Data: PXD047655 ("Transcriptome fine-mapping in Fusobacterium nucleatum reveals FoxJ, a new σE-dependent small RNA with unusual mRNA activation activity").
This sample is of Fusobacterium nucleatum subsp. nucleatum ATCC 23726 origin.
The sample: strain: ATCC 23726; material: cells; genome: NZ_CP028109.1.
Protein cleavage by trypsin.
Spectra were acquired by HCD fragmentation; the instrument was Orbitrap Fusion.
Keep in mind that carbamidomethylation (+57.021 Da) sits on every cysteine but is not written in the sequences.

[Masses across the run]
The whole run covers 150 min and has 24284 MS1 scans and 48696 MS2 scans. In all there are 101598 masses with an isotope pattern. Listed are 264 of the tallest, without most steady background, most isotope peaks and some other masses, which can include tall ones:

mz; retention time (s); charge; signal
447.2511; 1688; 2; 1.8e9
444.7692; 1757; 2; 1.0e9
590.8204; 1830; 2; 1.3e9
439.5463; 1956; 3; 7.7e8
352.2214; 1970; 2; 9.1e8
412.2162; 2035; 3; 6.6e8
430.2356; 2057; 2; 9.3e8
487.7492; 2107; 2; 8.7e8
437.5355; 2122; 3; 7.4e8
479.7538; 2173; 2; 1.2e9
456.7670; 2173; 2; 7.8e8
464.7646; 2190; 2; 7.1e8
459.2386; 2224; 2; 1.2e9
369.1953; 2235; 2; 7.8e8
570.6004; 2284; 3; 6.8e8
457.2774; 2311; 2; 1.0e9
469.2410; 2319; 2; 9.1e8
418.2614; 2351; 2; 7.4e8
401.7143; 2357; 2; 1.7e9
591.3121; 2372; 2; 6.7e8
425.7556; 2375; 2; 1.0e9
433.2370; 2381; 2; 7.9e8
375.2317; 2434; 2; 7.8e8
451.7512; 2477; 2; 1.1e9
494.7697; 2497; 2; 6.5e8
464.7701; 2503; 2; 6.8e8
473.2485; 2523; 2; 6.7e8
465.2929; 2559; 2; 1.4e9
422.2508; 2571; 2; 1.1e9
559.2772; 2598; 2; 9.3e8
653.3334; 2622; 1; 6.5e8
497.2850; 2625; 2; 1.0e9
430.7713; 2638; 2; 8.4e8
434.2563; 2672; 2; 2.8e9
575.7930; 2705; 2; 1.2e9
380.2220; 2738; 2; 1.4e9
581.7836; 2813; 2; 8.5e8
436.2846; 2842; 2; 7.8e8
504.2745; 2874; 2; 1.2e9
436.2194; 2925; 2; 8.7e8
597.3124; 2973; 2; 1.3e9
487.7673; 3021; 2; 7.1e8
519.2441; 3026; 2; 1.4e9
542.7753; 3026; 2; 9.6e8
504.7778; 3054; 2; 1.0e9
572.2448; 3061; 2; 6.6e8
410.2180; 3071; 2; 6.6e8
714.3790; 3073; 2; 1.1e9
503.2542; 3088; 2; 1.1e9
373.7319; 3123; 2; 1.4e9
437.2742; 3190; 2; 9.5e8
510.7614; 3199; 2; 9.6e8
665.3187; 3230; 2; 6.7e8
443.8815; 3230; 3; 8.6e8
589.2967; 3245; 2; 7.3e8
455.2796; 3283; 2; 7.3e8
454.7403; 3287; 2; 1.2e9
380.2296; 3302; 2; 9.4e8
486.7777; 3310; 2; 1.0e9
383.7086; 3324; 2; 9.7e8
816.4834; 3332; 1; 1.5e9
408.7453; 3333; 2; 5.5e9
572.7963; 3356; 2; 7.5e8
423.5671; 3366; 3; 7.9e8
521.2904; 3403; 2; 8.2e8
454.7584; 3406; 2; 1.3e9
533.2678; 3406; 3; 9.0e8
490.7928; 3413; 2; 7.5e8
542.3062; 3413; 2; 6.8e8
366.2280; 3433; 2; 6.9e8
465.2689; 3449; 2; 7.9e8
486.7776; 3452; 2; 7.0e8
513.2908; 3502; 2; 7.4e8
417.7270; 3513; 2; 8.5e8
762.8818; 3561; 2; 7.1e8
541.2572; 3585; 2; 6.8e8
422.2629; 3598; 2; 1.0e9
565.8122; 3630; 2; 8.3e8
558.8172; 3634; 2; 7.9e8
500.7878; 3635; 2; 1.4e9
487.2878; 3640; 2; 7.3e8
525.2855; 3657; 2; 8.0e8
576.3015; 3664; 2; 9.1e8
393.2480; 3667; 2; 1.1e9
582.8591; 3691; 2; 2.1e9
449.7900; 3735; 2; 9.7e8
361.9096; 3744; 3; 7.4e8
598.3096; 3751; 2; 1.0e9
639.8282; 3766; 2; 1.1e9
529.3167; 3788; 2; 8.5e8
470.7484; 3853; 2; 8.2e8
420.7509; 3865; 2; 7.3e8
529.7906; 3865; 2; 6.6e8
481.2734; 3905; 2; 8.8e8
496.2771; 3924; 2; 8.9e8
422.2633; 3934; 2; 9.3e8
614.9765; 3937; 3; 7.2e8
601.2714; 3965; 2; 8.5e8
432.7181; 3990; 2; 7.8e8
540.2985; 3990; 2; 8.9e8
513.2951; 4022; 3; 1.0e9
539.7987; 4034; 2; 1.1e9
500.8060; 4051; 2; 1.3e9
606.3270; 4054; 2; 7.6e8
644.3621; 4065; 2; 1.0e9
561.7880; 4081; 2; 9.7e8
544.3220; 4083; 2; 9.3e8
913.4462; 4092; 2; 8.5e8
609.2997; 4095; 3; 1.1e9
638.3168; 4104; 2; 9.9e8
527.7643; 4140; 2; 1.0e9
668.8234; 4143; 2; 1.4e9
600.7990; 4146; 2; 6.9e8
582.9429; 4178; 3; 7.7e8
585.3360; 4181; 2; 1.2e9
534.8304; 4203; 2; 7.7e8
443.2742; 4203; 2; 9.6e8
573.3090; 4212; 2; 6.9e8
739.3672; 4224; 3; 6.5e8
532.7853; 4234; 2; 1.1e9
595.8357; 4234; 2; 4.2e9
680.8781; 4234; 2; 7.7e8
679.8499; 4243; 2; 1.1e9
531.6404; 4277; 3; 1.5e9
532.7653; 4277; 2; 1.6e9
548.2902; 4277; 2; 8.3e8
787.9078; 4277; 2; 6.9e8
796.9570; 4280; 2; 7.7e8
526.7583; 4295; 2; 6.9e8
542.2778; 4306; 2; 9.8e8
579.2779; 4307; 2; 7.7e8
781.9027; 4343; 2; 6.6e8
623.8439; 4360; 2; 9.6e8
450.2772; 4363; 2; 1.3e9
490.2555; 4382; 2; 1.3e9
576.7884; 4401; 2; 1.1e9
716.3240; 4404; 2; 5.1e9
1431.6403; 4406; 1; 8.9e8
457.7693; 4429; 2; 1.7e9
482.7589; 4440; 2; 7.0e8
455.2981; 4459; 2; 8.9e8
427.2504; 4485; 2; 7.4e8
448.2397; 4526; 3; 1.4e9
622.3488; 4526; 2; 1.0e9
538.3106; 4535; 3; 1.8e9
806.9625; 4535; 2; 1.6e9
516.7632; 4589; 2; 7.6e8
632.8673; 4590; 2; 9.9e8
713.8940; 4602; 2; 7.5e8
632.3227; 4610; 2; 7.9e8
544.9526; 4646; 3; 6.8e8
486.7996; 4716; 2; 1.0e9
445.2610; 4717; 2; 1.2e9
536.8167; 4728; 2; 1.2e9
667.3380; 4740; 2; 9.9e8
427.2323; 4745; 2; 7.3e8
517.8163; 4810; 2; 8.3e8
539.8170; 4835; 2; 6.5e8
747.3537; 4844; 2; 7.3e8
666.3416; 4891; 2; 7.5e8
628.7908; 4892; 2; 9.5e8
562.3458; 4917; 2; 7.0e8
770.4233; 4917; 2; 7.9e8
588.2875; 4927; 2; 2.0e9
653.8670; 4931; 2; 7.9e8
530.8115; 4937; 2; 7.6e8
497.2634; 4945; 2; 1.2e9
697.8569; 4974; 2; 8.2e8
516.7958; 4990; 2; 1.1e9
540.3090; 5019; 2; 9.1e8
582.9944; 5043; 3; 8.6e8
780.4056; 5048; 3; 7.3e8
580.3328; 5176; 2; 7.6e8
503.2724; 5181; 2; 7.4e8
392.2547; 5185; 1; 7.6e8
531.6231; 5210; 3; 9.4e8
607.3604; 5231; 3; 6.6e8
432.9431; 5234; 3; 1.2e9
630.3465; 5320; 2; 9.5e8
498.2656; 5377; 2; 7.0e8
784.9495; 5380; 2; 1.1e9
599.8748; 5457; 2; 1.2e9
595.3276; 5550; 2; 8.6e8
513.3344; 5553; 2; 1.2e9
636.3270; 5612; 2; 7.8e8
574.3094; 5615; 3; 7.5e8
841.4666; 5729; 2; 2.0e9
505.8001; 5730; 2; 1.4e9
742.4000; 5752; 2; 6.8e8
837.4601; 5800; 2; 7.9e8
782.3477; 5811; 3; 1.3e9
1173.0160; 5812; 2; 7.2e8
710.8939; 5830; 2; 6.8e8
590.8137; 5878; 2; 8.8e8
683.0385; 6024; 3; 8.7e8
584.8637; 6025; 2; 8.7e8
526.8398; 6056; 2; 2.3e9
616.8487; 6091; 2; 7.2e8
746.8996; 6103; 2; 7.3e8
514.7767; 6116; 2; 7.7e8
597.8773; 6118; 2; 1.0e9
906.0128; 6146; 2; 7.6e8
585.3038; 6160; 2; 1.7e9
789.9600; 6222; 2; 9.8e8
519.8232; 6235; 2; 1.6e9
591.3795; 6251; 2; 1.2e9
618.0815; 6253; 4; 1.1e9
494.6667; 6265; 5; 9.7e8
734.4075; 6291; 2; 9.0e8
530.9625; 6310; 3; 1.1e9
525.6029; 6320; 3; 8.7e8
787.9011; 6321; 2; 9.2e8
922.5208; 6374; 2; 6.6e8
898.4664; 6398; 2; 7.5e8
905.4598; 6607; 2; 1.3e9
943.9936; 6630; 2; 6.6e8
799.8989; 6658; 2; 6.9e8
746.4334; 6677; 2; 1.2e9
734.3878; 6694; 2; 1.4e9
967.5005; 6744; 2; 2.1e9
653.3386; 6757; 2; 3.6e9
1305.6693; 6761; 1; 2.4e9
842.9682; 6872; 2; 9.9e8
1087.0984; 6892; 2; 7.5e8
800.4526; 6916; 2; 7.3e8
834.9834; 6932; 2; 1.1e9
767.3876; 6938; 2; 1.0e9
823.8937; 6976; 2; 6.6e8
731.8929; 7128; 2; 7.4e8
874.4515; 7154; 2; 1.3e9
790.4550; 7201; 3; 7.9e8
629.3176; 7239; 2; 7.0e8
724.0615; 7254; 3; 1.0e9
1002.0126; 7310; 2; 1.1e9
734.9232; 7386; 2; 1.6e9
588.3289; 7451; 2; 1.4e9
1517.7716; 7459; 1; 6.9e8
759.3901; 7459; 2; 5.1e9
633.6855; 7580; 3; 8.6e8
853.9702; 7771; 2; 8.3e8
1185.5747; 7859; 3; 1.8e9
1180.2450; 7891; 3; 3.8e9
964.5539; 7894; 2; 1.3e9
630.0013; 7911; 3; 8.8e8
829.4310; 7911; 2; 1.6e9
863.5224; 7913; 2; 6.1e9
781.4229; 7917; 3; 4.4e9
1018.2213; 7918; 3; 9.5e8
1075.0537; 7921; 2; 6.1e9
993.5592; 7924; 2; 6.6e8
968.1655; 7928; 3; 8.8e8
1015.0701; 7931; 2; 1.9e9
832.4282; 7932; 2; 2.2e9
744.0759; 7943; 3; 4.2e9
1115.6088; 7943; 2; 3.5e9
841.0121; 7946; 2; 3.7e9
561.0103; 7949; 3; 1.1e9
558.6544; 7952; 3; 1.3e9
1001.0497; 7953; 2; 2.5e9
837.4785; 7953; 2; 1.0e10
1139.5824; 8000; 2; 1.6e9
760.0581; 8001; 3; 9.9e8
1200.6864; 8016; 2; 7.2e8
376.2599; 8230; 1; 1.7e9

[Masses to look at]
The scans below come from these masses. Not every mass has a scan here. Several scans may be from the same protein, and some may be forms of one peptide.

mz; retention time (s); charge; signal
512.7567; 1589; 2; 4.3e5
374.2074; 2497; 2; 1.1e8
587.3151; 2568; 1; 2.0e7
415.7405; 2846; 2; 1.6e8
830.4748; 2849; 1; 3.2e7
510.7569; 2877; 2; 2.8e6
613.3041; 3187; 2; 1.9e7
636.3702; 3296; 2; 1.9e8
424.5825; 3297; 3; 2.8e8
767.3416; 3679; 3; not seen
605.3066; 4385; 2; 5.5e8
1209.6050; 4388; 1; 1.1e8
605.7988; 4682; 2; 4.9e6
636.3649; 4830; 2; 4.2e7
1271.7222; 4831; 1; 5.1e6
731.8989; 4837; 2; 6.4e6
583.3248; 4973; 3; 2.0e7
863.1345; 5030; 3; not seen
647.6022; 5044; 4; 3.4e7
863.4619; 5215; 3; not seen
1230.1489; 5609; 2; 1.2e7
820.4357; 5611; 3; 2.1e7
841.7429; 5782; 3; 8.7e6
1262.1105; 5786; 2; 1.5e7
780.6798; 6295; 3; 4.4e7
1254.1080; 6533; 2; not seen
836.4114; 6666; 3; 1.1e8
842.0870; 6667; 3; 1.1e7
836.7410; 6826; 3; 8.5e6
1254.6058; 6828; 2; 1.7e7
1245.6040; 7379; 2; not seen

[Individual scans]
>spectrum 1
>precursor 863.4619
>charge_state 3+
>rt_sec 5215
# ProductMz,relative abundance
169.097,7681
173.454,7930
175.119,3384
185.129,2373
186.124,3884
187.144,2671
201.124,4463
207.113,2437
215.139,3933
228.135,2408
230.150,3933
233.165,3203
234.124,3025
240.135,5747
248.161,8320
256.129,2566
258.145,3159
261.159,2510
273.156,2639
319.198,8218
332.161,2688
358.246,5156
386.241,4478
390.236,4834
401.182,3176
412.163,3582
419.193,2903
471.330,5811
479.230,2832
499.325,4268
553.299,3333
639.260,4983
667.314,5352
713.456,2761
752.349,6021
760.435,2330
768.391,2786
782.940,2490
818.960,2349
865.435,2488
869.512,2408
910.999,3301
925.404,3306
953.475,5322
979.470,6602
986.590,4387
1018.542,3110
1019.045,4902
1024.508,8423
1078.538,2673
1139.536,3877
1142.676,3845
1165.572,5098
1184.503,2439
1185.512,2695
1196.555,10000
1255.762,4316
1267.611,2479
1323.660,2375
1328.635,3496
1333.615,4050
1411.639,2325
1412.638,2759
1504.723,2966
Top hit: KGSIITLSSVVGLHGN(+0.98)AGQTNYAATK - 0.98
From: 3-oxoacyl-[acyl-carrier-protein] reductase (fabG, D5RE93)
Interpreted peaks:
mz,ion
169.10,b2-NH3
186.12,b2
187.14,int IT-CO
201.12,int SI
215.14,int IT
230.15,y2-H2O
240.14,int GSI-H2O
248.16,y2
256.13,b3-NH3
258.15,int GSI
273.16,b3
319.20,y3
358.25,a4
386.24,b4
390.24,y4
471.33,a5
499.33,b5
553.30,y5
667.31,y13++
713.46,b7
768.39,y7
782.94,b16++
869.51,b9-H2O
911.00,b19++
953.48,y9
986.59,b10
1018.54,b21++
1019.05,b21++ M+1
1024.51,y10
1139.54,y11
1142.68,b12
1196.56,y12
1255.76,b13
1333.62,y13

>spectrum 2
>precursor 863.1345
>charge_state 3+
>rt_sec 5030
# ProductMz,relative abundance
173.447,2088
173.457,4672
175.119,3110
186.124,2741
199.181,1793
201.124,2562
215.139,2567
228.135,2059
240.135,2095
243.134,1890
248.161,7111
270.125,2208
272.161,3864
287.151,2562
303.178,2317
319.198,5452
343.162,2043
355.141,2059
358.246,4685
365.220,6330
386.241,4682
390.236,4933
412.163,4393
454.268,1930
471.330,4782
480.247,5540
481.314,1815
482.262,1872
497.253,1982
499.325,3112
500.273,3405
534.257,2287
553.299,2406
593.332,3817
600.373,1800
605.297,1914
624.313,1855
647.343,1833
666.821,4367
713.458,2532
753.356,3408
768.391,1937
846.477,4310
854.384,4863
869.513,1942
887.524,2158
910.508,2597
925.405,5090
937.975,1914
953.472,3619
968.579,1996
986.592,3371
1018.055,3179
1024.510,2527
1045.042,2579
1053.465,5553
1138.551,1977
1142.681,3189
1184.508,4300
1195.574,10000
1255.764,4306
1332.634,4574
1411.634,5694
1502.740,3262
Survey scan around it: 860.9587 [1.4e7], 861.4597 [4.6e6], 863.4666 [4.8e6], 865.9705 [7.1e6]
Relative to scan 1, this peptide measures about 0.98 Da lighter. The peaks in common include that scan's b13, y2, y3, y4, y5, y7, y9 and y10. Moved by the same mass, divided by the ion's charge: that scan's b19++ to 910.51, b21++ to 1018.06, y11 to 1138.55, y12 to 1195.57, y13 to 1332.63.
Top hit: KGSIITLSSVVGLHGNAGQTNYAATK - 0.99
From: 3-oxoacyl-[acyl-carrier-protein] reductase (fabG, D5RE93)
Interpreted peaks:
mz,ion
186.12,b2
201.12,int SI
215.14,int IT
248.16,y2
319.20,y3
358.25,a4
386.24,b4
390.24,y4
471.33,a5
481.31,b5-H2O
499.33,b5
553.30,y5
600.37,b6
666.82,y13++
713.46,b7
768.39,y7
846.48,b18++
869.51,b9-H2O
887.52,b9
910.51,b19++
937.98,y19++
953.47,y9
968.58,b10-H2O
986.59,b10
1018.06,b21++
1024.51,y10
1045.04,y21++
1138.55,y11
1142.68,b12
1195.57,y12
1255.76,b13
1332.63,y13
1502.74,y15

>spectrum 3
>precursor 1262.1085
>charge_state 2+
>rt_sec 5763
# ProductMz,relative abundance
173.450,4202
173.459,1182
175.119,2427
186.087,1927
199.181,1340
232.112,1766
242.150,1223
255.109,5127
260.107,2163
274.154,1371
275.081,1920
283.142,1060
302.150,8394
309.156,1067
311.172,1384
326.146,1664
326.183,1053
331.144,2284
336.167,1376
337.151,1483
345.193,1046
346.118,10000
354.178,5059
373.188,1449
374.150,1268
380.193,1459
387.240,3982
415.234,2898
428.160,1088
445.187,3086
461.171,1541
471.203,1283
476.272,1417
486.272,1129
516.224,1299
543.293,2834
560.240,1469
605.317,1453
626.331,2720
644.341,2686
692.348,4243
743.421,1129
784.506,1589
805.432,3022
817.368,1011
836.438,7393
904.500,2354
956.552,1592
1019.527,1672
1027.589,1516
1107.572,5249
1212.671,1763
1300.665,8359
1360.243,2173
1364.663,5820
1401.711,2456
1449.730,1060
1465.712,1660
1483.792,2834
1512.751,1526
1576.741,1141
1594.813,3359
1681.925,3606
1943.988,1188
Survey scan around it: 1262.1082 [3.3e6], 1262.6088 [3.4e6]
Top hit: ANCVAPGFIQTPM(+15.99)TDVLSEDTIK - 0.99
From: 3-oxoacyl-[acyl-carrier-protein] reductase (fabG, D5RE93)
Interpreted peaks:
mz,ion
186.09,b2
302.15,int PGF
331.14,int CVA
346.12,b3
373.19,int APGF
374.15,int NCV
415.23,int PGFI
428.16,b4-NH3
445.19,b4
461.17,int PM(+15.99)TD
476.27,y4
516.22,b5
543.29,int PGFIQ
560.24,int PM(+15.99)TDV
605.32,y5
644.34,int PGFIQT
692.35,y6
805.43,y7
817.37,b8
904.50,y8
1019.53,y9
1300.67,y12-CH4SO
1364.66,y12
1401.71,y13-CH4SO
1465.71,y13
1576.74,y14-NH3
1943.99,y18-CH4SO

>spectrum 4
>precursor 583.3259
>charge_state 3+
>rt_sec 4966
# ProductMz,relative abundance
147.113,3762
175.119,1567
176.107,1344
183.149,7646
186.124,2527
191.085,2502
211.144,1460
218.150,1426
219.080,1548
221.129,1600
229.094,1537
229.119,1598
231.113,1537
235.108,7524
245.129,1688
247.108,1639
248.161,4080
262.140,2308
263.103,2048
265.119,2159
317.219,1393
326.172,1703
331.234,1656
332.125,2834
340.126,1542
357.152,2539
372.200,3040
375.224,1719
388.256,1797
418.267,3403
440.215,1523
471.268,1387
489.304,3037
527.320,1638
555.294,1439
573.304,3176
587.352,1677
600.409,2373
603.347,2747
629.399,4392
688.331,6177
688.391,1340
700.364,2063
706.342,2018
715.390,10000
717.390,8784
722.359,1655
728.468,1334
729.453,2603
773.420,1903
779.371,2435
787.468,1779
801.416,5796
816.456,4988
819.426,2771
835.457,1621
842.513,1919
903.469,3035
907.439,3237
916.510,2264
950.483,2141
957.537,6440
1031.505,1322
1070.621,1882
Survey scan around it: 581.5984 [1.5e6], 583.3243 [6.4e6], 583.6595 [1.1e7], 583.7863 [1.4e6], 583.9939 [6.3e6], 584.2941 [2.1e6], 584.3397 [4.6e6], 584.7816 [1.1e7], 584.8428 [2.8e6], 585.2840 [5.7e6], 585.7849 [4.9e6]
Top hit: EYGKIDILVNNAGITK - 0.99
From: 3-oxoacyl-[acyl-carrier-protein] reductase (fabG, D5RE93)
Interpreted peaks:
mz,ion
147.11,y1
248.16,y2
265.12,a2
332.13,b3-H2O
357.15,int NNAG
418.27,y4
489.30,y5
603.35,y6
688.33,b6-H2O
700.36,y7-NH3
706.34,b6
717.39,y7
816.46,y8
819.43,b7

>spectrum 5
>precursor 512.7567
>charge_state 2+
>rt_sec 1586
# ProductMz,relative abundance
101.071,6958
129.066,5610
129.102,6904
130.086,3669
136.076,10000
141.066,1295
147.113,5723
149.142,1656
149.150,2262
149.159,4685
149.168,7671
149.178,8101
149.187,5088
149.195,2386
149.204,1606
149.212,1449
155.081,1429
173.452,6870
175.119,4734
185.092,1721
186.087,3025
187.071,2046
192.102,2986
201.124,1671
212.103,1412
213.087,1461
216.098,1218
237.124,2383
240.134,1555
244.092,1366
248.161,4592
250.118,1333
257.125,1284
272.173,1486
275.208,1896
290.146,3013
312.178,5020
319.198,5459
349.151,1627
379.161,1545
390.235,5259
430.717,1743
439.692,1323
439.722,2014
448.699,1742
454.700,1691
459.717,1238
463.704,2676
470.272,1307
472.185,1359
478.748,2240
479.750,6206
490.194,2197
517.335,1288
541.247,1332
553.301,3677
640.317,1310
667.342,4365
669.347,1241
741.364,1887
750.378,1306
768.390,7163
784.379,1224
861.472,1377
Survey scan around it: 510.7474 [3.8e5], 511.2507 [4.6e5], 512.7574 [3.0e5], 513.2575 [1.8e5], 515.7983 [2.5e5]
Compared with scan 2, the neutral mass is about 1562.88 Da lighter. Shared peaks include scan 2's y2, y3, y4, y5 and y7.
Top hit: AGQTNYAATK - 0.99
From: 3-oxoacyl-[acyl-carrier-protein] reductase (fabG, D5RE93)
Interpreted peaks:
mz,ion
101.07,a2
129.07,b2
129.10,y1-H2O
130.09,y1-NH3
136.08,Y immonium
147.11,y1
248.16,y2
257.13,b3
319.20,y3
349.15,int NYA
379.16,int TNY
390.24,y4
439.72,y8-H2O++
553.30,y5
667.34,y6
750.38,y7-H2O
768.39,y7

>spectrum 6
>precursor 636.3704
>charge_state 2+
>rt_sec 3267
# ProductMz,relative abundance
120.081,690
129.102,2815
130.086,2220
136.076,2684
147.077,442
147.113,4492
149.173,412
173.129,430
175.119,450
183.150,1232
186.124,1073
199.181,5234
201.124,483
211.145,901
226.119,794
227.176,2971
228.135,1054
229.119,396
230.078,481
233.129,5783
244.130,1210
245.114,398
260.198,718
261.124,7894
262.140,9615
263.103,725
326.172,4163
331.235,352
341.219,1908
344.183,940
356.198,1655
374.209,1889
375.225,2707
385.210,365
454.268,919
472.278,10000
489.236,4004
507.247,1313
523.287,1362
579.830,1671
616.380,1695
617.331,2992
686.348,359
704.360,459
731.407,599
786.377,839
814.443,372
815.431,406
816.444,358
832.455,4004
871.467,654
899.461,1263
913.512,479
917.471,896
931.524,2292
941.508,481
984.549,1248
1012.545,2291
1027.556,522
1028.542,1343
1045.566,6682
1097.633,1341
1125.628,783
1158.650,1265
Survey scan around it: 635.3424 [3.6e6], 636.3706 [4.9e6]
Top hit: ILNVTDREAIK - 0.99
From: 3-oxoacyl-[acyl-carrier-protein] reductase (fabG, D5RE93)
Interpreted peaks:
mz,ion
129.10,y1-H2O
130.09,y1-NH3
147.11,y1
199.18,a2
227.18,b2
260.20,y2
331.24,y3
341.22,b3
523.29,y9++
579.83,y10++
616.38,y5
731.41,y6
814.44,y7-H2O
815.43,y7-NH3
832.46,y7
913.51,y8-H2O
931.52,y8
941.51,b8
984.55,a9
1012.55,b9
1027.56,y9-H2O
1028.54,y9-NH3
1045.57,y9
1097.63,a10
1125.63,b10
1158.65,y10

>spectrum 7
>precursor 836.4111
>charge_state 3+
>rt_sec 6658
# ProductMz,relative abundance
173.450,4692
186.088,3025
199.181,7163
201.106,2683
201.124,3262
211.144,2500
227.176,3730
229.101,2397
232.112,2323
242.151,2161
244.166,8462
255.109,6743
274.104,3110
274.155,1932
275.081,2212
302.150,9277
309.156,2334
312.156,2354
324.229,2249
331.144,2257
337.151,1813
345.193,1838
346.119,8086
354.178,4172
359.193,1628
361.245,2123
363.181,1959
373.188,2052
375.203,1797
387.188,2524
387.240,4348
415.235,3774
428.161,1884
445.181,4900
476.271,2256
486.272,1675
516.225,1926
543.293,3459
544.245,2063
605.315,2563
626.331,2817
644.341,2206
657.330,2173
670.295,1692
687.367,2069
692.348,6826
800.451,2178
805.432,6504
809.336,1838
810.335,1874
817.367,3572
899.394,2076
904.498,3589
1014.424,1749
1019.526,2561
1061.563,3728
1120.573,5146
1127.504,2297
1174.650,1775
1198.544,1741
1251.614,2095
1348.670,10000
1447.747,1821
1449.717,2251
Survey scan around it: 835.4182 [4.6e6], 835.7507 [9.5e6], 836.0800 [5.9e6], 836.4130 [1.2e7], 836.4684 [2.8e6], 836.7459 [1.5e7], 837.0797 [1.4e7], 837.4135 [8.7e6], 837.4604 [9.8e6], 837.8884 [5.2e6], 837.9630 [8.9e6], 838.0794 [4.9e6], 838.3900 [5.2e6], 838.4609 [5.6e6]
Relative to scan 3, the neutral mass is about 15.99 Da lighter. Recurring here: that scan's b5, b8, y4, y5, y6, y7, y8 and y9. Shifted by that mass: that scan's y12 to 1348.67, y13 to 1449.72.
Top hit: ANCVAPGFIQTPMTDVLSEDTIK - 0.99
From: 3-oxoacyl-[acyl-carrier-protein] reductase (fabG, D5RE93)
Interpreted peaks:
mz,ion
186.09,b2
302.15,int PGF
331.14,int CVA
346.12,b3
361.25,y3
373.19,int APGF
415.24,int PGFI
428.16,b4-NH3
476.27,y4
516.23,b5
543.29,int PGFIQ
544.25,int PMTDV
605.32,y5
644.34,int PGFIQT
657.33,int PMTDVL
670.30,b7
692.35,y6
805.43,y7
817.37,b8
904.50,y8
1019.53,y9
1120.57,y10
1251.61,y11
1348.67,y12
1449.72,y13

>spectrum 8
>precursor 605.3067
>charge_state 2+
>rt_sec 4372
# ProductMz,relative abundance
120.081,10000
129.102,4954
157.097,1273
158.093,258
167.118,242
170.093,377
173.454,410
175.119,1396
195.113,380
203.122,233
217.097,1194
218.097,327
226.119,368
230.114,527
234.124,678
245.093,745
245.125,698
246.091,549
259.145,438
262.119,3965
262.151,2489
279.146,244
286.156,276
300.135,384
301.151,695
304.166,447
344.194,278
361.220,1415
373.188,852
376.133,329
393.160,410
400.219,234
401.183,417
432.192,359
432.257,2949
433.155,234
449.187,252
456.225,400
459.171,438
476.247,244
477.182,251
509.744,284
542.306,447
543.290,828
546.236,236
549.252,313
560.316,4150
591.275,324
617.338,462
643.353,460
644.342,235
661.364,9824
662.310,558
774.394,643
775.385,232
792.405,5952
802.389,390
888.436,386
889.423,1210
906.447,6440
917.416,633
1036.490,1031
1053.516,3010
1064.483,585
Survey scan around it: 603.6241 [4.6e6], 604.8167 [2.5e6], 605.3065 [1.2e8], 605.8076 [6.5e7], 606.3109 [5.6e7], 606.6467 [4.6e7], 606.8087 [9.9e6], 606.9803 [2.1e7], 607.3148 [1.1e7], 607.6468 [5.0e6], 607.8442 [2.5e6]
Top hit: GVFNMTQAVSR - 0.99
From: 3-oxoacyl-[acyl-carrier-protein] reductase (fabG, D5RE93)
Interpreted peaks:
mz,ion
120.08,F immonium
129.10,a2
157.10,b2
158.09,y1-NH3
175.12,y1
218.10,int NM-CO
230.11,int TQ
234.12,int FN-CO
245.13,y2-NH3
246.09,int NM
262.12,int FN
262.15,y2
286.16,b3-H2O
301.15,int TQA
304.17,b3
344.19,y3-NH3
361.22,y3
393.16,int FNM
400.22,int TQAV
401.18,b4-NH3
432.19,int MTQA
432.26,y4
542.31,y5-H2O
543.29,y5-NH3
549.25,b5
560.32,y5
643.35,y6-H2O
644.34,y6-NH3
661.36,y6
774.39,y7-H2O
775.39,y7-NH3
792.41,y7
888.44,y8-H2O
889.42,y8-NH3
906.45,y8
1036.49,y9-NH3
1053.52,y9

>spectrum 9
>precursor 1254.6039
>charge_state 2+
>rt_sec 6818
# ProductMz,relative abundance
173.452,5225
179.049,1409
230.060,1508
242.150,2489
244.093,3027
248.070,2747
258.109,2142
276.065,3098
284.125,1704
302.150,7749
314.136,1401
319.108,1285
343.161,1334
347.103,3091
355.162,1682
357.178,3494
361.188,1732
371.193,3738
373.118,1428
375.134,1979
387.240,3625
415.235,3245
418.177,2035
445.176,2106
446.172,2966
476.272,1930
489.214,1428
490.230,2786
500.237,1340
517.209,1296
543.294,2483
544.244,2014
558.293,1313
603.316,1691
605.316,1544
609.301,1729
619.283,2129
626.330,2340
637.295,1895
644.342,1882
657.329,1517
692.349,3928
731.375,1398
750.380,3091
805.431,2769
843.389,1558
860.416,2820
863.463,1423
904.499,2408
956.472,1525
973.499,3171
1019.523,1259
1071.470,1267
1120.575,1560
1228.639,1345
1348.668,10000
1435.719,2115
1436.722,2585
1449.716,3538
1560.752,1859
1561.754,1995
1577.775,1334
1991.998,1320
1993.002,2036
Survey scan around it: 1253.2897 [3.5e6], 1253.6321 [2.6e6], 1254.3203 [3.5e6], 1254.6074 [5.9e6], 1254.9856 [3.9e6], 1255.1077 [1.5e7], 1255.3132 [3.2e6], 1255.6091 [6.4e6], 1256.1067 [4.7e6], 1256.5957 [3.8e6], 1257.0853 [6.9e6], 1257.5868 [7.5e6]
Relative to scan 7, this peptide measures about 0.98 Da heavier. Recurring here: scan 7's y5, y6, y7, y8, y9, y10, y12 and y13. Moved by the same mass: that scan's b3 to 347.10, b5 to 517.21.
Top hit: AN(+0.98)CVAPGFIQTPMTDVLSEDTIK - 0.98
From: 3-oxoacyl-[acyl-carrier-protein] reductase (fabG, D5RE93)
Interpreted peaks:
mz,ion
302.15,int PGF
319.11,a3
347.10,b3
375.13,int N(+0.98)CV
415.24,int PGFI
418.18,a4
445.18,int PMTD
446.17,b4
476.27,y4
489.21,a5
517.21,b5
543.29,int PGFIQ
544.24,int PMTDV
605.32,y5
644.34,int PGFIQT
657.33,int PMTDVL
692.35,y6
805.43,y7
904.50,y8
1019.52,y9
1120.58,y10
1348.67,y12
1449.72,y13
1560.75,y14-NH3
1561.75,y14-NH3 M+1
1577.78,y14
1992.00,y18
1993.00,y18 M+1

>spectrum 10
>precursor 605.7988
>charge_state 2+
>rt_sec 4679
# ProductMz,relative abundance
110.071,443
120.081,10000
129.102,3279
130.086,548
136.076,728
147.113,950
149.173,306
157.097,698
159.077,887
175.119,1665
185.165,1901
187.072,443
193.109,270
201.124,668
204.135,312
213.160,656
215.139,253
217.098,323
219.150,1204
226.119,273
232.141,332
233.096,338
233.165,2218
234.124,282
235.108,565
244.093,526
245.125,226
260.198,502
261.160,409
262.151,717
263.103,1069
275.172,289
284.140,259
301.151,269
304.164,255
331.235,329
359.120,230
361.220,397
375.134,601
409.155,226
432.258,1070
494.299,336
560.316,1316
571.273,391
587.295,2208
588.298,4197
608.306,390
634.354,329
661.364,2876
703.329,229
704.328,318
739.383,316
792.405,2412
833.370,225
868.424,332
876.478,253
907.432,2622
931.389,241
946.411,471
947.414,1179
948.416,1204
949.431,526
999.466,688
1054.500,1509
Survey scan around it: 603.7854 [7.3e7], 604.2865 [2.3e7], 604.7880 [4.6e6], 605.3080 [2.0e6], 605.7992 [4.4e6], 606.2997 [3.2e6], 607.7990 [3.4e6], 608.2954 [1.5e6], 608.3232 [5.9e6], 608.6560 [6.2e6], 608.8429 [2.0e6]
Against scan 8, the neutral mass is about 0.98 Da heavier. Recurring here: scan 8's b3, y1, y2, y3, y4, y5, y6 and y7. Moved by the same mass: scan 8's y8 to 907.43, y9 to 1054.50.
Top hit: GVFN(+0.98)MTQAVSR - 0.99
From: 3-oxoacyl-[acyl-carrier-protein] reductase (fabG, D5RE93)
Interpreted peaks:
mz,ion
120.08,F immonium
129.10,a2
157.10,b2
175.12,y1
233.10,int MT
235.11,int FN(+0.98)-CO
245.13,y2-NH3
262.15,y2
263.10,int FN(+0.98)
301.15,int TQA
304.16,b3
361.22,y3
432.26,y4
560.32,y5
661.36,y6
792.41,y7
907.43,y8
1054.50,y9

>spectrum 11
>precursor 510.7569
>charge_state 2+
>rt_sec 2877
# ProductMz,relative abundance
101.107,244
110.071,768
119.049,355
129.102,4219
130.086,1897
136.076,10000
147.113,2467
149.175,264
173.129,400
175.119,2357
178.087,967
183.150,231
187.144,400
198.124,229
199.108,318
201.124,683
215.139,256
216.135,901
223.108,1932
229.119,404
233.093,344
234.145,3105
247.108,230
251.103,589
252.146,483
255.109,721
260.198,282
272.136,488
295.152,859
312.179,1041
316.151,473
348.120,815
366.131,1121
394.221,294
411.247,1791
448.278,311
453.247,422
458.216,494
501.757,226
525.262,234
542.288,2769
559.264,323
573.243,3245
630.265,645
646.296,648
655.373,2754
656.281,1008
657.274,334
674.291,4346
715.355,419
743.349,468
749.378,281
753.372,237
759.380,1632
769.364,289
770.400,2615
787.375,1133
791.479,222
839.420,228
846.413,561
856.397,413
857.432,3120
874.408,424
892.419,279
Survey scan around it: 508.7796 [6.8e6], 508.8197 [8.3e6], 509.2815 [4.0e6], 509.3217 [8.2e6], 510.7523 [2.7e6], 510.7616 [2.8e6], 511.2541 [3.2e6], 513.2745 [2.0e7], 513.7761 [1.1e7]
Top hit: DRWDTISK - 0.90
From: Ribosomal RNA small subunit methyltransferase E (HMPREF0397_1148, D5RD63)
Interpreted peaks:
mz,ion
101.11,K immonium
129.10,y1-H2O
130.09,y1-NH3
147.11,y1
216.14,y2-H2O
234.15,y2
255.11,b2-NH3
272.14,b2
448.28,y4
453.25,y7++
458.22,b3
501.76,prec-H2O++
559.26,int RWDT
573.24,b4
646.30,a5
656.28,b5-H2O
674.29,b5
749.38,y6
759.38,a6
769.36,b6-H2O
787.38,b6
846.41,a7
856.40,b7-H2O
874.41,b7
Probable co-eluting peptide: YSDLMVHR, 2+, precursor 510.75. Ions: y1 175.12, b2 251.10, y2 312.18, b3 366.13, y3 411.25, y4 542.29, y5 655.37, y6 770.40, y7 857.43

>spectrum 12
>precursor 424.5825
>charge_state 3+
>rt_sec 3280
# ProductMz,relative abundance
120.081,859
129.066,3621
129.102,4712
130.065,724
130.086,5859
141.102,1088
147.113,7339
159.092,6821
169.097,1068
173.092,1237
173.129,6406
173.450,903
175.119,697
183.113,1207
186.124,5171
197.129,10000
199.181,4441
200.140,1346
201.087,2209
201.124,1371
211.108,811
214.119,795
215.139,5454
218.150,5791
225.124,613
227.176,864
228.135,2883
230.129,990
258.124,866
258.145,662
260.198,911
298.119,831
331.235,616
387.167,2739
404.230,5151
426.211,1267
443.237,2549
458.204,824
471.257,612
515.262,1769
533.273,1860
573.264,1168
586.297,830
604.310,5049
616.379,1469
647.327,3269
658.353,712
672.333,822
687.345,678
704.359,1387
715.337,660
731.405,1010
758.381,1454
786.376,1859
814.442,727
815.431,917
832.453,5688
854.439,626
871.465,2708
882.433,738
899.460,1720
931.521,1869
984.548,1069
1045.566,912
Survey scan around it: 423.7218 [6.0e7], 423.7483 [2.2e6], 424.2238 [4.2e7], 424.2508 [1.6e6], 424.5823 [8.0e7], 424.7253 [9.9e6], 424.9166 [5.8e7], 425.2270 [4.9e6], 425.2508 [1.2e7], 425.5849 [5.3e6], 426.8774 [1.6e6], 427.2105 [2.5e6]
Same neutral mass as scan 6, in a different charge state and at about the same time. Shared peaks include scan 6's y1, y2, y3, y5, y6, y7, y8 and y9.
Top hit: ILNVTDREAIK - 0.99
From: 3-oxoacyl-[acyl-carrier-protein] reductase (fabG, D5RE93)
Interpreted peaks:
mz,ion
129.10,y1-H2O
130.09,y1-NH3
147.11,y1
199.18,a2
227.18,b2
260.20,y2
331.24,y3
471.26,b8++
616.38,y5
731.41,y6
814.44,y7-H2O
815.43,y7-NH3
832.45,y7
931.52,y8
1045.57,y9

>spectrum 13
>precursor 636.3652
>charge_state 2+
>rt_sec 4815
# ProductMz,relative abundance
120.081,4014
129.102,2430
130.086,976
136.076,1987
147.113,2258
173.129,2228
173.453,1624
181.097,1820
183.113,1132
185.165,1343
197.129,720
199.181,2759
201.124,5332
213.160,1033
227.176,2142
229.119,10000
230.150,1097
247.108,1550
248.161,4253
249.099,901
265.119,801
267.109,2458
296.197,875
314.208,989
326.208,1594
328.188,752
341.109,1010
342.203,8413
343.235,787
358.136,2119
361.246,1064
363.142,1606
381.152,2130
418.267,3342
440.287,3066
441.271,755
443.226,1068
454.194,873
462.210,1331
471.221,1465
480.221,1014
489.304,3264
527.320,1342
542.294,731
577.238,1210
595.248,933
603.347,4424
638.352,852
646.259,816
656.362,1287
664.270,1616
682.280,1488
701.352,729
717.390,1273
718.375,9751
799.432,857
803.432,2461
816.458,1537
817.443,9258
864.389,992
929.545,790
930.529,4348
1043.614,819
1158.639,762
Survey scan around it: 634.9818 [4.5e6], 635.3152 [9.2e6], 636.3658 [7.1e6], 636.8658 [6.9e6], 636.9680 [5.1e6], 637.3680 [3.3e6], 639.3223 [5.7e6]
Against scan 4, this peptide measures about 476.24 Da lighter. The peaks in common include that scan's y1, y2, y4, y5 and y6.
Top hit: IDILVN(+0.98)NAGITK - 0.95
From: 3-oxoacyl-[acyl-carrier-protein] reductase (fabG, D5RE93)
Interpreted peaks:
mz,ion
129.10,y1-H2O
130.09,y1-NH3
147.11,y1
185.17,int LV-CO
199.18,int IL-CO
201.12,a2
213.16,int LV
227.18,int IL
229.12,b2
230.15,y2-H2O
248.16,y2
314.21,a3
328.19,int LVN(+0.98)
342.20,b3
343.24,y3-H2O
358.14,int N(+0.98)NAG
361.25,y3
418.27,y4
441.27,int DILV
489.30,y5
603.35,y6
701.35,y7-NH3
718.38,y7
799.43,y8-H2O
817.44,y8
930.53,y9
1043.61,y10
1158.64,y11

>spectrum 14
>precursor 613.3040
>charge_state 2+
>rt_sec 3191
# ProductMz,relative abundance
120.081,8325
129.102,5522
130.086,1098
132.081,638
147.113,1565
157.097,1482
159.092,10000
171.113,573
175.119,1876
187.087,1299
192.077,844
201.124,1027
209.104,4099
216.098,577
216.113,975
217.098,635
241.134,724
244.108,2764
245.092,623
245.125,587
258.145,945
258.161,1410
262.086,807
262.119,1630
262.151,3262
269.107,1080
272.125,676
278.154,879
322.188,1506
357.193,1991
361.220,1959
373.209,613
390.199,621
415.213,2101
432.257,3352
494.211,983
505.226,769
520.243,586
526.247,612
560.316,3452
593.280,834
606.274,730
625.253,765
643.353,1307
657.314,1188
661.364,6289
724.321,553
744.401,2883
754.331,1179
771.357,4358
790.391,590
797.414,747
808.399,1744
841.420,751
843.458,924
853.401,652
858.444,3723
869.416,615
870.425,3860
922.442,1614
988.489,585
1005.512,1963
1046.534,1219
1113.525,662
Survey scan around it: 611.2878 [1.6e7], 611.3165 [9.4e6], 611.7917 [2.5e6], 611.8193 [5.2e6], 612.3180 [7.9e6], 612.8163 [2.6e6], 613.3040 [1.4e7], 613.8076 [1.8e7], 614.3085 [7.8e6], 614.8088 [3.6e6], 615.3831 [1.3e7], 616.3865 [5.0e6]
Against scan 8, the neutral mass is about 15.99 Da heavier. The peaks in common include that scan's b2, y1, y2, y3, y4, y5 and y6. Shifted by that mass: scan 8's y7 to 808.40, y8 to 922.44.
Top hit: GVFNM(+15.99)TQAVSR - 0.99
From: 3-oxoacyl-[acyl-carrier-protein] reductase (fabG, D5RE93)
Interpreted peaks:
mz,ion
120.08,F immonium
129.10,a2
157.10,b2
175.12,y1
245.13,y2-NH3
258.15,int AVS
262.15,y2
361.22,y3
432.26,y4
560.32,y5
643.35,y6-H2O
661.36,y6
744.40,y7-CH4SO
790.39,y7-H2O
808.40,y7
858.44,y8-CH4SO
922.44,y8
1005.51,y9-CH4SO
Probable co-eluting peptide: LGWVNNQHMK, 2+, precursor 613.81. Ions: y1 147.11, b2 171.11, y2 278.15, b3 357.19, y3 415.21, y5 657.31, y6 771.36, y7 870.43, y9 1113.53

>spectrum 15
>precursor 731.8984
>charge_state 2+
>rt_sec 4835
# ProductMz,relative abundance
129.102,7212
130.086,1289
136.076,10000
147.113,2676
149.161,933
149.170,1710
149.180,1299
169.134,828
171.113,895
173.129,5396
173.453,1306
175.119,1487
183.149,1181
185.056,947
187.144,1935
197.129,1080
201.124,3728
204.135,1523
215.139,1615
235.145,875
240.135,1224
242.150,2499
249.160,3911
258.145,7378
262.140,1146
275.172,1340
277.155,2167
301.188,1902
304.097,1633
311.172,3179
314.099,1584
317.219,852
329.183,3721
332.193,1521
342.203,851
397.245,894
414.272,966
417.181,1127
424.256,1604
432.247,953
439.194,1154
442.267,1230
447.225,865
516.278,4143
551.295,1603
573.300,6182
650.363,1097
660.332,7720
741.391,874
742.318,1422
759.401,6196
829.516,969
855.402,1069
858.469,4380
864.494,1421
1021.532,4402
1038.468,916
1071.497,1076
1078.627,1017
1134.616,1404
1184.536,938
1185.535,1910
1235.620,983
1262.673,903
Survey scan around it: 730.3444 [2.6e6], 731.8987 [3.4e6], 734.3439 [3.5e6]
Top hit: SLGALYVVSGPSGAGK - 0.99
From: Guanylate kinase (gmk, Q8RHI9)
Interpreted peaks:
mz,ion
129.10,y1-H2O
130.09,y1-NH3
136.08,Y immonium
147.11,y1
171.11,int LG
173.13,a2
201.12,b2
204.14,y2
240.14,b3-H2O
242.15,int LGA
249.16,int LY-CO
258.15,b3
275.17,y3
277.16,int LY
301.19,a4
311.17,b4-H2O
329.18,b4
332.19,y4
414.27,a5
424.26,b5-H2O
442.27,b5
516.28,y6
573.30,y7
660.33,y8
741.39,y9-H2O
759.40,y9
858.47,y10
1021.53,y11
1134.62,y12
1262.67,y14

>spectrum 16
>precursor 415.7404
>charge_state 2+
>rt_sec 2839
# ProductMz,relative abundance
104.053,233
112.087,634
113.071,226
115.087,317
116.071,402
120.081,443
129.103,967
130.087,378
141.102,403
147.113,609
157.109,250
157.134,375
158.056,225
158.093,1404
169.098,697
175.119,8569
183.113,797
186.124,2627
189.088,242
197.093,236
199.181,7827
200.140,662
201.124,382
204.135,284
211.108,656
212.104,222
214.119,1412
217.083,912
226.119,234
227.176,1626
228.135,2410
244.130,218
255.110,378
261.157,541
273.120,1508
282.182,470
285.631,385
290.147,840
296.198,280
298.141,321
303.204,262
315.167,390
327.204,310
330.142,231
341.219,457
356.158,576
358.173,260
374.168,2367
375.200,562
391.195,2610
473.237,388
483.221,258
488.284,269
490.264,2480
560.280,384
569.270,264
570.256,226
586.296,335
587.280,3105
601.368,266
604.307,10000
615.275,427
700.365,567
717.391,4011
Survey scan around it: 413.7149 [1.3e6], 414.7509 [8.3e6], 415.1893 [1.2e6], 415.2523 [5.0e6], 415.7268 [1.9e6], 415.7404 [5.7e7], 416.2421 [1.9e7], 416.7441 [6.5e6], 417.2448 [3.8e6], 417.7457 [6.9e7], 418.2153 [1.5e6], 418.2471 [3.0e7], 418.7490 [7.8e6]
Against scan 12, this peptide measures about 441.26 Da lighter. Shared peaks include that scan's b2. Moved by the same mass: scan 12's y5 to 175.12 (y1 here), y6 to 290.15 (y2 here), y7 to 391.20 (y3 here), y8 to 490.26 (y4 here), y9 to 604.31 (y5 here).
Top hit: ILNVTDR - 0.99
From: 3-oxoacyl-[acyl-carrier-protein] reductase (fabG, D5RE93)
Interpreted peaks:
mz,ion
112.09,R-NH3 immonium
157.11,y1-H2O
158.09,y1-NH3
175.12,y1
183.11,int VT-H2O
186.12,int NV-CO
189.09,int TD-CO
199.18,a2
200.14,int LN-CO
201.12,int VT
214.12,int NV
217.08,int TD
227.18,b2
228.14,int LN
273.12,y2-NH3
290.15,y2
315.17,int NVT
327.20,int LNV
341.22,b3
374.17,y3-NH3
391.20,y3
473.24,y4-NH3
490.26,y4
586.30,y5-H2O
587.28,y5-NH3
604.31,y5
700.37,y6-NH3
717.39,y6

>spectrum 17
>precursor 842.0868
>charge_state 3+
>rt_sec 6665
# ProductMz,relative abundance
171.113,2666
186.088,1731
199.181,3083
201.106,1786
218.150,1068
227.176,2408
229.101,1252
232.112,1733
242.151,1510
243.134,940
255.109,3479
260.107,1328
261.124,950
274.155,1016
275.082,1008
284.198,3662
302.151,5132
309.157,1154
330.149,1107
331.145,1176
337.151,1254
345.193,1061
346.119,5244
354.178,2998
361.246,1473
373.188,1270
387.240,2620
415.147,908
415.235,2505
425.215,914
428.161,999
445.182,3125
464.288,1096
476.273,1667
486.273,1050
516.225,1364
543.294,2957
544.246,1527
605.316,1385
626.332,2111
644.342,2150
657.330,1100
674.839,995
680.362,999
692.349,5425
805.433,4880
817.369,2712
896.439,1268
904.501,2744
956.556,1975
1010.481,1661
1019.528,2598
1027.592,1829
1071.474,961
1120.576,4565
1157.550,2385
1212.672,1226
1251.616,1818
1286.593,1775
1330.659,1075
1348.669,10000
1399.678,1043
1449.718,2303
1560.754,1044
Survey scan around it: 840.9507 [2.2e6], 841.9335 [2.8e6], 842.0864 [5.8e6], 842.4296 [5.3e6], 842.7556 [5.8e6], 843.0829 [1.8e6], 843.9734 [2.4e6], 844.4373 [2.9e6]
Top hit: ANCVAP(+15.99)GFIQTPMTDVLSEDTIK at M+1 - 0.90
From: 3-oxoacyl-[acyl-carrier-protein] reductase (fabG, D5RE93)
Interpreted peaks:
mz,ion
171.11,int VA
186.09,b2
201.11,int PM-CO
229.10,int PM
232.11,int CV-CO
242.15,int IQ
260.11,int CV
275.08,int NC
330.15,int TPM
331.15,int CVA
346.12,b3
361.25,y3
428.16,b4-NH3
476.27,y4
516.23,b5
544.25,int PMTDV
605.32,y5
657.33,int PMTDVL
674.84,y12++
692.35,y6
805.43,y7
904.50,y8
1019.53,y9
1120.58,y10
1157.55,b11-H2O
1251.62,y11
1330.66,y12-H2O
1348.67,y12
1449.72,y13
1560.75,y14-NH3

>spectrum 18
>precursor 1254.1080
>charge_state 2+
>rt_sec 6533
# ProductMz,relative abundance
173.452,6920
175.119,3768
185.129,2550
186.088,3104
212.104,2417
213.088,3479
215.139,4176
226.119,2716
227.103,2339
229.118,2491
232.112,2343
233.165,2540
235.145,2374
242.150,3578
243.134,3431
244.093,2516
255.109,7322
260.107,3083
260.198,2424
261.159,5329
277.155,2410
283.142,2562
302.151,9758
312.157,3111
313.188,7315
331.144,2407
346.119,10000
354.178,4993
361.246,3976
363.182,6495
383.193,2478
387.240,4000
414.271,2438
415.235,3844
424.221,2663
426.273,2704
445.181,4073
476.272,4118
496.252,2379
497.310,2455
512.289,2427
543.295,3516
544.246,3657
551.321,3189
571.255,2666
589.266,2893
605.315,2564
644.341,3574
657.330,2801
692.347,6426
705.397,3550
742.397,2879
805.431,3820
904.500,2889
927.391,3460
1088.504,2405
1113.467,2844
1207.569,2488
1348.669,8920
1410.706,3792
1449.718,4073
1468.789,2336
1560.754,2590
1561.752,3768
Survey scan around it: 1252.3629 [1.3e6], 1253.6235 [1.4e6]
The same neutral mass as scan 7, at another charge, but 2 min earlier. Shared peaks include scan 7's y3, y4, y5, y6, y7, y8, y12 and y13.
Top hit: ANCVAPGFIQTPMTDVLSEDTIK - 0.99
From: 3-oxoacyl-[acyl-carrier-protein] reductase (fabG, D5RE93)
Interpreted peaks:
mz,ion
186.09,b2
226.12,int APG
260.20,y2
302.15,int PGF
331.14,int CVA
346.12,b3
361.25,y3
415.24,int PGFI
476.27,y4
543.30,int PGFIQ
544.25,int PMTDV
605.32,y5
644.34,int PGFIQT
657.33,int PMTDVL
692.35,y6
805.43,y7
904.50,y8
1348.67,y12
1449.72,y13
1560.75,y14-NH3
1561.75,y14-NH3 M+1

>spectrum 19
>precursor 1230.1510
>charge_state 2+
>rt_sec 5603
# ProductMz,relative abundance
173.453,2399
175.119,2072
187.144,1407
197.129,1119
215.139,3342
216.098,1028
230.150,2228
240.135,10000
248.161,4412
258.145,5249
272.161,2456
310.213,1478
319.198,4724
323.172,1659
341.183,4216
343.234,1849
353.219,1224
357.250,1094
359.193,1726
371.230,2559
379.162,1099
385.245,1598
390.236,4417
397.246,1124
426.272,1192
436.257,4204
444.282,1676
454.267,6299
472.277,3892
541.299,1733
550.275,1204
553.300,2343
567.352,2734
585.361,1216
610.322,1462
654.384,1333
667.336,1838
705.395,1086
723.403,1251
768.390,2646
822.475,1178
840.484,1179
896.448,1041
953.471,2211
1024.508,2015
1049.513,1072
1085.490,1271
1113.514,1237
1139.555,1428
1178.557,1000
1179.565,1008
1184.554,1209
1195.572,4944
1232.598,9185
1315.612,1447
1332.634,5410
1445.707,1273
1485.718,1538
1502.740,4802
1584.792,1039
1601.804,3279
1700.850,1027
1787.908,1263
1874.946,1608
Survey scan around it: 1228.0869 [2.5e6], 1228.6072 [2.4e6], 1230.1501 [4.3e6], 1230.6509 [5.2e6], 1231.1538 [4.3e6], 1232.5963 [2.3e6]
Against scan 2, the neutral mass is about 128.09 Da lighter. Shared peaks include scan 2's y4, y5, y7, y9, y10, y12, y13 and y15. Shifted by that mass: scan 2's b4 to 258.15 (b3 here), b5 to 371.23 (b4 here), b6 to 472.28 (b5 here), b7 to 585.36 (b6 here).
Top hit: GSIITLSSVVGLHGNAGQTNYAATK - 0.99
From: 3-oxoacyl-[acyl-carrier-protein] reductase (fabG, D5RE93)
Interpreted peaks:
mz,ion
187.14,int IT-CO
197.13,int IT-H2O
215.14,int IT
216.10,int TN
230.15,a3
240.14,b3-H2O
248.16,y2
258.15,b3
319.20,y3
343.23,a4
353.22,b4-H2O
371.23,b4
379.16,int TNY
390.24,y4
444.28,a5
454.27,b5-H2O
472.28,b5
553.30,y5
567.35,b6-H2O
585.36,b6
654.38,b7-H2O
667.34,y6
768.39,y7
840.48,b9-H2O
896.45,y8
953.47,y9
1024.51,y10
1178.56,y12-NH3
1179.57,y12-NH3 M+1
1195.57,y12
1315.61,y13-NH3
1332.63,y13
1445.71,y14
1485.72,y15-NH3
1502.74,y15
1584.79,y16-NH3
1601.80,y16
1787.91,y18
1874.95,y19

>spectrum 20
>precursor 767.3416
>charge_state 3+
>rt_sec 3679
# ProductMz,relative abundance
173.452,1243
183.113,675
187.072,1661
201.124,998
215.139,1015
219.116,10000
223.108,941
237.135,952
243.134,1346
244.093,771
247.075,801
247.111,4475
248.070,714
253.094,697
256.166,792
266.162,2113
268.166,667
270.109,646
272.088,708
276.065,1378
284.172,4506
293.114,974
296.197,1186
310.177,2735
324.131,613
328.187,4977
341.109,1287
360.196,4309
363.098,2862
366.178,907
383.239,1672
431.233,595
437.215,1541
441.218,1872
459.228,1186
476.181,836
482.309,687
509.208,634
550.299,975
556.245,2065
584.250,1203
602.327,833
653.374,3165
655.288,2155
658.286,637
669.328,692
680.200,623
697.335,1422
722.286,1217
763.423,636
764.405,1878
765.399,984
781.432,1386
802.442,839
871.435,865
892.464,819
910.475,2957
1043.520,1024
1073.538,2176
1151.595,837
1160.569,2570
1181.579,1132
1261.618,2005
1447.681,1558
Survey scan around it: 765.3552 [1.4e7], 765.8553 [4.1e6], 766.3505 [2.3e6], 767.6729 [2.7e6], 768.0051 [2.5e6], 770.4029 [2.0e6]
Top hit: M(+15.99)VISCDMGETSYEQGNVVHK - 0.99
From: 3-oxoacyl-[acyl-carrier-protein] reductase (fabG, D5RE93)
Interpreted peaks:
mz,ion
183.11,b2-CH4SO
187.07,int GE
201.12,int IS
219.12,a2
237.14,int VH
247.08,int DM
247.11,b2
248.07,int SC
266.16,y2-H2O
276.07,int CD
284.17,y2
293.11,int YE
296.20,b3-CH4SO
360.20,b3
363.10,int SCD
383.24,y3
476.18,int ISCD
482.31,y4
653.37,y6
658.29,b6-CH4SO
722.29,b6
764.41,y7-NH3
781.43,y7
892.46,y8-H2O
910.48,y8
1073.54,y9
1160.57,y10
1261.62,y11
1447.68,y13

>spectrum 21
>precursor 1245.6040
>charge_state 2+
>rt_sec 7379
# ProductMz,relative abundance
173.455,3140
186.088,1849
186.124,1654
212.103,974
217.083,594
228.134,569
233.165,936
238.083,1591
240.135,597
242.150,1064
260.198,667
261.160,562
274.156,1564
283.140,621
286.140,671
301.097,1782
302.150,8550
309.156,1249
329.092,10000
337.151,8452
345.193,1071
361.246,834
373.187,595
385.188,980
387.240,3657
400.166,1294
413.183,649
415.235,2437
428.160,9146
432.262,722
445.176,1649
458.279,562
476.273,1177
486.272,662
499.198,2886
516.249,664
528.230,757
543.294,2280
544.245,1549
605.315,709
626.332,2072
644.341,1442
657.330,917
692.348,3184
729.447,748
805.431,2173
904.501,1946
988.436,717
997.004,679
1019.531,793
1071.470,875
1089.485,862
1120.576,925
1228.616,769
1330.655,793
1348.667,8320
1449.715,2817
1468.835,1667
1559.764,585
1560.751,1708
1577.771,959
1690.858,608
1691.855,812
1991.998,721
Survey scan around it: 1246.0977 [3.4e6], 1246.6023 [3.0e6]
Relative to scan 18, this peptide measures about 17.01 Da lighter. The peaks in common include that scan's y3, y4, y5, y6, y7, y8, y12 and y13.
Top hit: AN(-17.03)CVAPGFIQTPMTDVLSEDTIK - 0.70; else something else - 0.30
From: 3-oxoacyl-[acyl-carrier-protein] reductase (fabG, D5RE93), if the peptide is right
Interpreted peaks:
mz,ion
217.08,int TD
233.17,int FI-CO
242.15,int IQ
260.20,y2
261.16,int FI
301.10,a3
302.15,int PGF
329.09,b3
361.25,y3
373.19,int APGF
400.17,a4
415.24,int PGFI
428.16,b4
445.18,int PMTD
476.27,y4
499.20,b5
543.29,int PGFIQ
544.25,int PMTDV
605.32,y5
644.34,int PGFIQT
657.33,int PMTDVL
692.35,y6
805.43,y7
904.50,y8
1019.53,y9
1120.58,y10
1330.66,y12-H2O
1348.67,y12
1449.72,y13
1559.76,y14-H2O
1560.75,y14-NH3
1577.77,y14
1690.86,y15
1691.86,y15 M+1
1992.00,y18

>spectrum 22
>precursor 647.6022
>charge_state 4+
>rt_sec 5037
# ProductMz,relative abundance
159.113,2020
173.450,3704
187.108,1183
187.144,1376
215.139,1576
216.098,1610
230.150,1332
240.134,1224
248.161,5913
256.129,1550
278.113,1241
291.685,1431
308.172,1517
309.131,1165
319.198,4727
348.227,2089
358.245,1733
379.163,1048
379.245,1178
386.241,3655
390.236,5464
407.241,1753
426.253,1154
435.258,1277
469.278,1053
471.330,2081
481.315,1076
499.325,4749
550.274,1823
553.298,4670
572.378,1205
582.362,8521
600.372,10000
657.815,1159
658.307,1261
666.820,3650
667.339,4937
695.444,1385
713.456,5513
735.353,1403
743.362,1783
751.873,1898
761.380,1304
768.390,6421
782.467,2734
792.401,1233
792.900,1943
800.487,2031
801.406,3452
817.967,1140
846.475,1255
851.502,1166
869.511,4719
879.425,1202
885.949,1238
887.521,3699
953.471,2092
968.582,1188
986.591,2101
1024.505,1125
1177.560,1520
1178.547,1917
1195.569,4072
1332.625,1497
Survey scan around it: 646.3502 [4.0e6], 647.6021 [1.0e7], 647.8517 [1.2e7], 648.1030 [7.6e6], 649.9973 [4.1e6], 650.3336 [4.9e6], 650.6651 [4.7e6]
The same neutral mass as scan 2, in a different charge state and at about the same time. Shared peaks include scan 2's y4, y5, y7, y9, y10, y12, y13 and y13++.
Top hit: KGSIITLSSVVGLHGNAGQTNYAATK - 0.99
From: 3-oxoacyl-[acyl-carrier-protein] reductase (fabG, D5RE93)
Interpreted peaks:
mz,ion
187.11,y4-NH3++
187.14,int IT-CO
215.14,int IT
216.10,int TN
230.15,y2-H2O
248.16,y2
256.13,b3-NH3
278.11,int NY
291.69,b6-H2O++
308.17,int GLH
309.13,int HGN
319.20,y3
348.23,b7-H2O++
358.25,a4
379.16,int TNY
386.24,b4
390.24,y4
407.24,int VGLH
435.26,b9-H2O++
471.33,a5
481.32,b5-H2O
499.33,b5
553.30,y5
572.38,a6
582.36,b6-H2O
600.37,b6
657.82,y13-H2O++
658.31,y13-NH3++
666.82,y13++
667.34,y6
695.44,b7-H2O
713.46,b7
743.36,y15-NH3++
751.87,y15++
768.39,y7
792.40,y16-H2O++
792.90,y16-NH3++
800.49,b8
801.41,y16++
817.97,b17++
846.48,b18++
869.51,b9-H2O
879.43,y8-NH3
885.95,y18-NH3++
887.52,b9
953.47,y9
968.58,b10-H2O
986.59,b10
1024.51,y10
1177.56,y12-H2O
1178.55,y12-NH3
1195.57,y12
1332.63,y13

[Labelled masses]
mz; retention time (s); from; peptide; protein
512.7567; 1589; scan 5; AGQTNYAATK; fabG
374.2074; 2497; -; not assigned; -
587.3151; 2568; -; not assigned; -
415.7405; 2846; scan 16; ILNVTDR; fabG
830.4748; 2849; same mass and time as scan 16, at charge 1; ILNVTDR; fabG
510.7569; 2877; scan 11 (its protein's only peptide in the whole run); DRWDTISK; Ribosomal RNA small subunit methyltransferase E (D5RD63) (rests on one peptide)
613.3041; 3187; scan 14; GVFNM(+15.99)TQAVSR; fabG
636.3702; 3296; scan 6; ILNVTDREAIK; fabG
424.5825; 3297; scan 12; ILNVTDREAIK; fabG
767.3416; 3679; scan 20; M(+15.99)VISCDMGETSYEQGNVVHK; fabG
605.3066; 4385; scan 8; GVFNMTQAVSR; fabG
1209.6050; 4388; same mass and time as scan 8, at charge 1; GVFNMTQAVSR; fabG
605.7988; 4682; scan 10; GVFN(+0.98)MTQAVSR; fabG
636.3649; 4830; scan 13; IDILVN(+0.98)NAGITK; fabG
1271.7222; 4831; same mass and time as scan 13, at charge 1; IDILVN(+0.98)NAGITK; fabG
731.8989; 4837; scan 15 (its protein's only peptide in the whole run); SLGALYVVSGPSGAGK; gmk (rests on one peptide)
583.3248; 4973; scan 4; EYGKIDILVNNAGITK; fabG
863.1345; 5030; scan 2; KGSIITLSSVVGLHGNAGQTNYAATK; fabG
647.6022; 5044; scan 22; KGSIITLSSVVGLHGNAGQTNYAATK; fabG
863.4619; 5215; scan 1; KGSIITLSSVVGLHGN(+0.98)AGQTNYAATK; fabG
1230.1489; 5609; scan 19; GSIITLSSVVGLHGNAGQTNYAATK; fabG
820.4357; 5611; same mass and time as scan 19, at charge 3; GSIITLSSVVGLHGNAGQTNYAATK; fabG
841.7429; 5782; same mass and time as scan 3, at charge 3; ANCVAPGFIQTPM(+15.99)TDVLSEDTIK; fabG
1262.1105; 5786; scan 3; ANCVAPGFIQTPM(+15.99)TDVLSEDTIK; fabG
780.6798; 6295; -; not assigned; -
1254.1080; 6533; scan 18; ANCVAPGFIQTPMTDVLSEDTIK; fabG
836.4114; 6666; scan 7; ANCVAPGFIQTPMTDVLSEDTIK; fabG
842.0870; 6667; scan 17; ANCVAP(+15.99)GFIQTPMTDVLSEDTIK at M+1; fabG
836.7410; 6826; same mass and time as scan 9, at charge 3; AN(+0.98)CVAPGFIQTPMTDVLSEDTIK; fabG
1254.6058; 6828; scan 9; AN(+0.98)CVAPGFIQTPMTDVLSEDTIK; fabG
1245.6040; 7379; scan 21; AN(-17.03)CVAPGFIQTPMTDVLSEDTIK (uncertain); fabG, if the peptide is right

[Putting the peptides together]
- Scans 1, 2, 3, 4, 5, 6, 7, 8, 9, 10, 12, 13, 14, 16, 17, 18, 19, 20 and 22: 10 peptides of 3-oxoacyl-[acyl-carrier-protein] reductase (fabG, D5RE93). These scans cover residues 37-67, 76-91, 113-123, 130-155 and 176-198 of its 243 residues. Scan 21 may belong here too.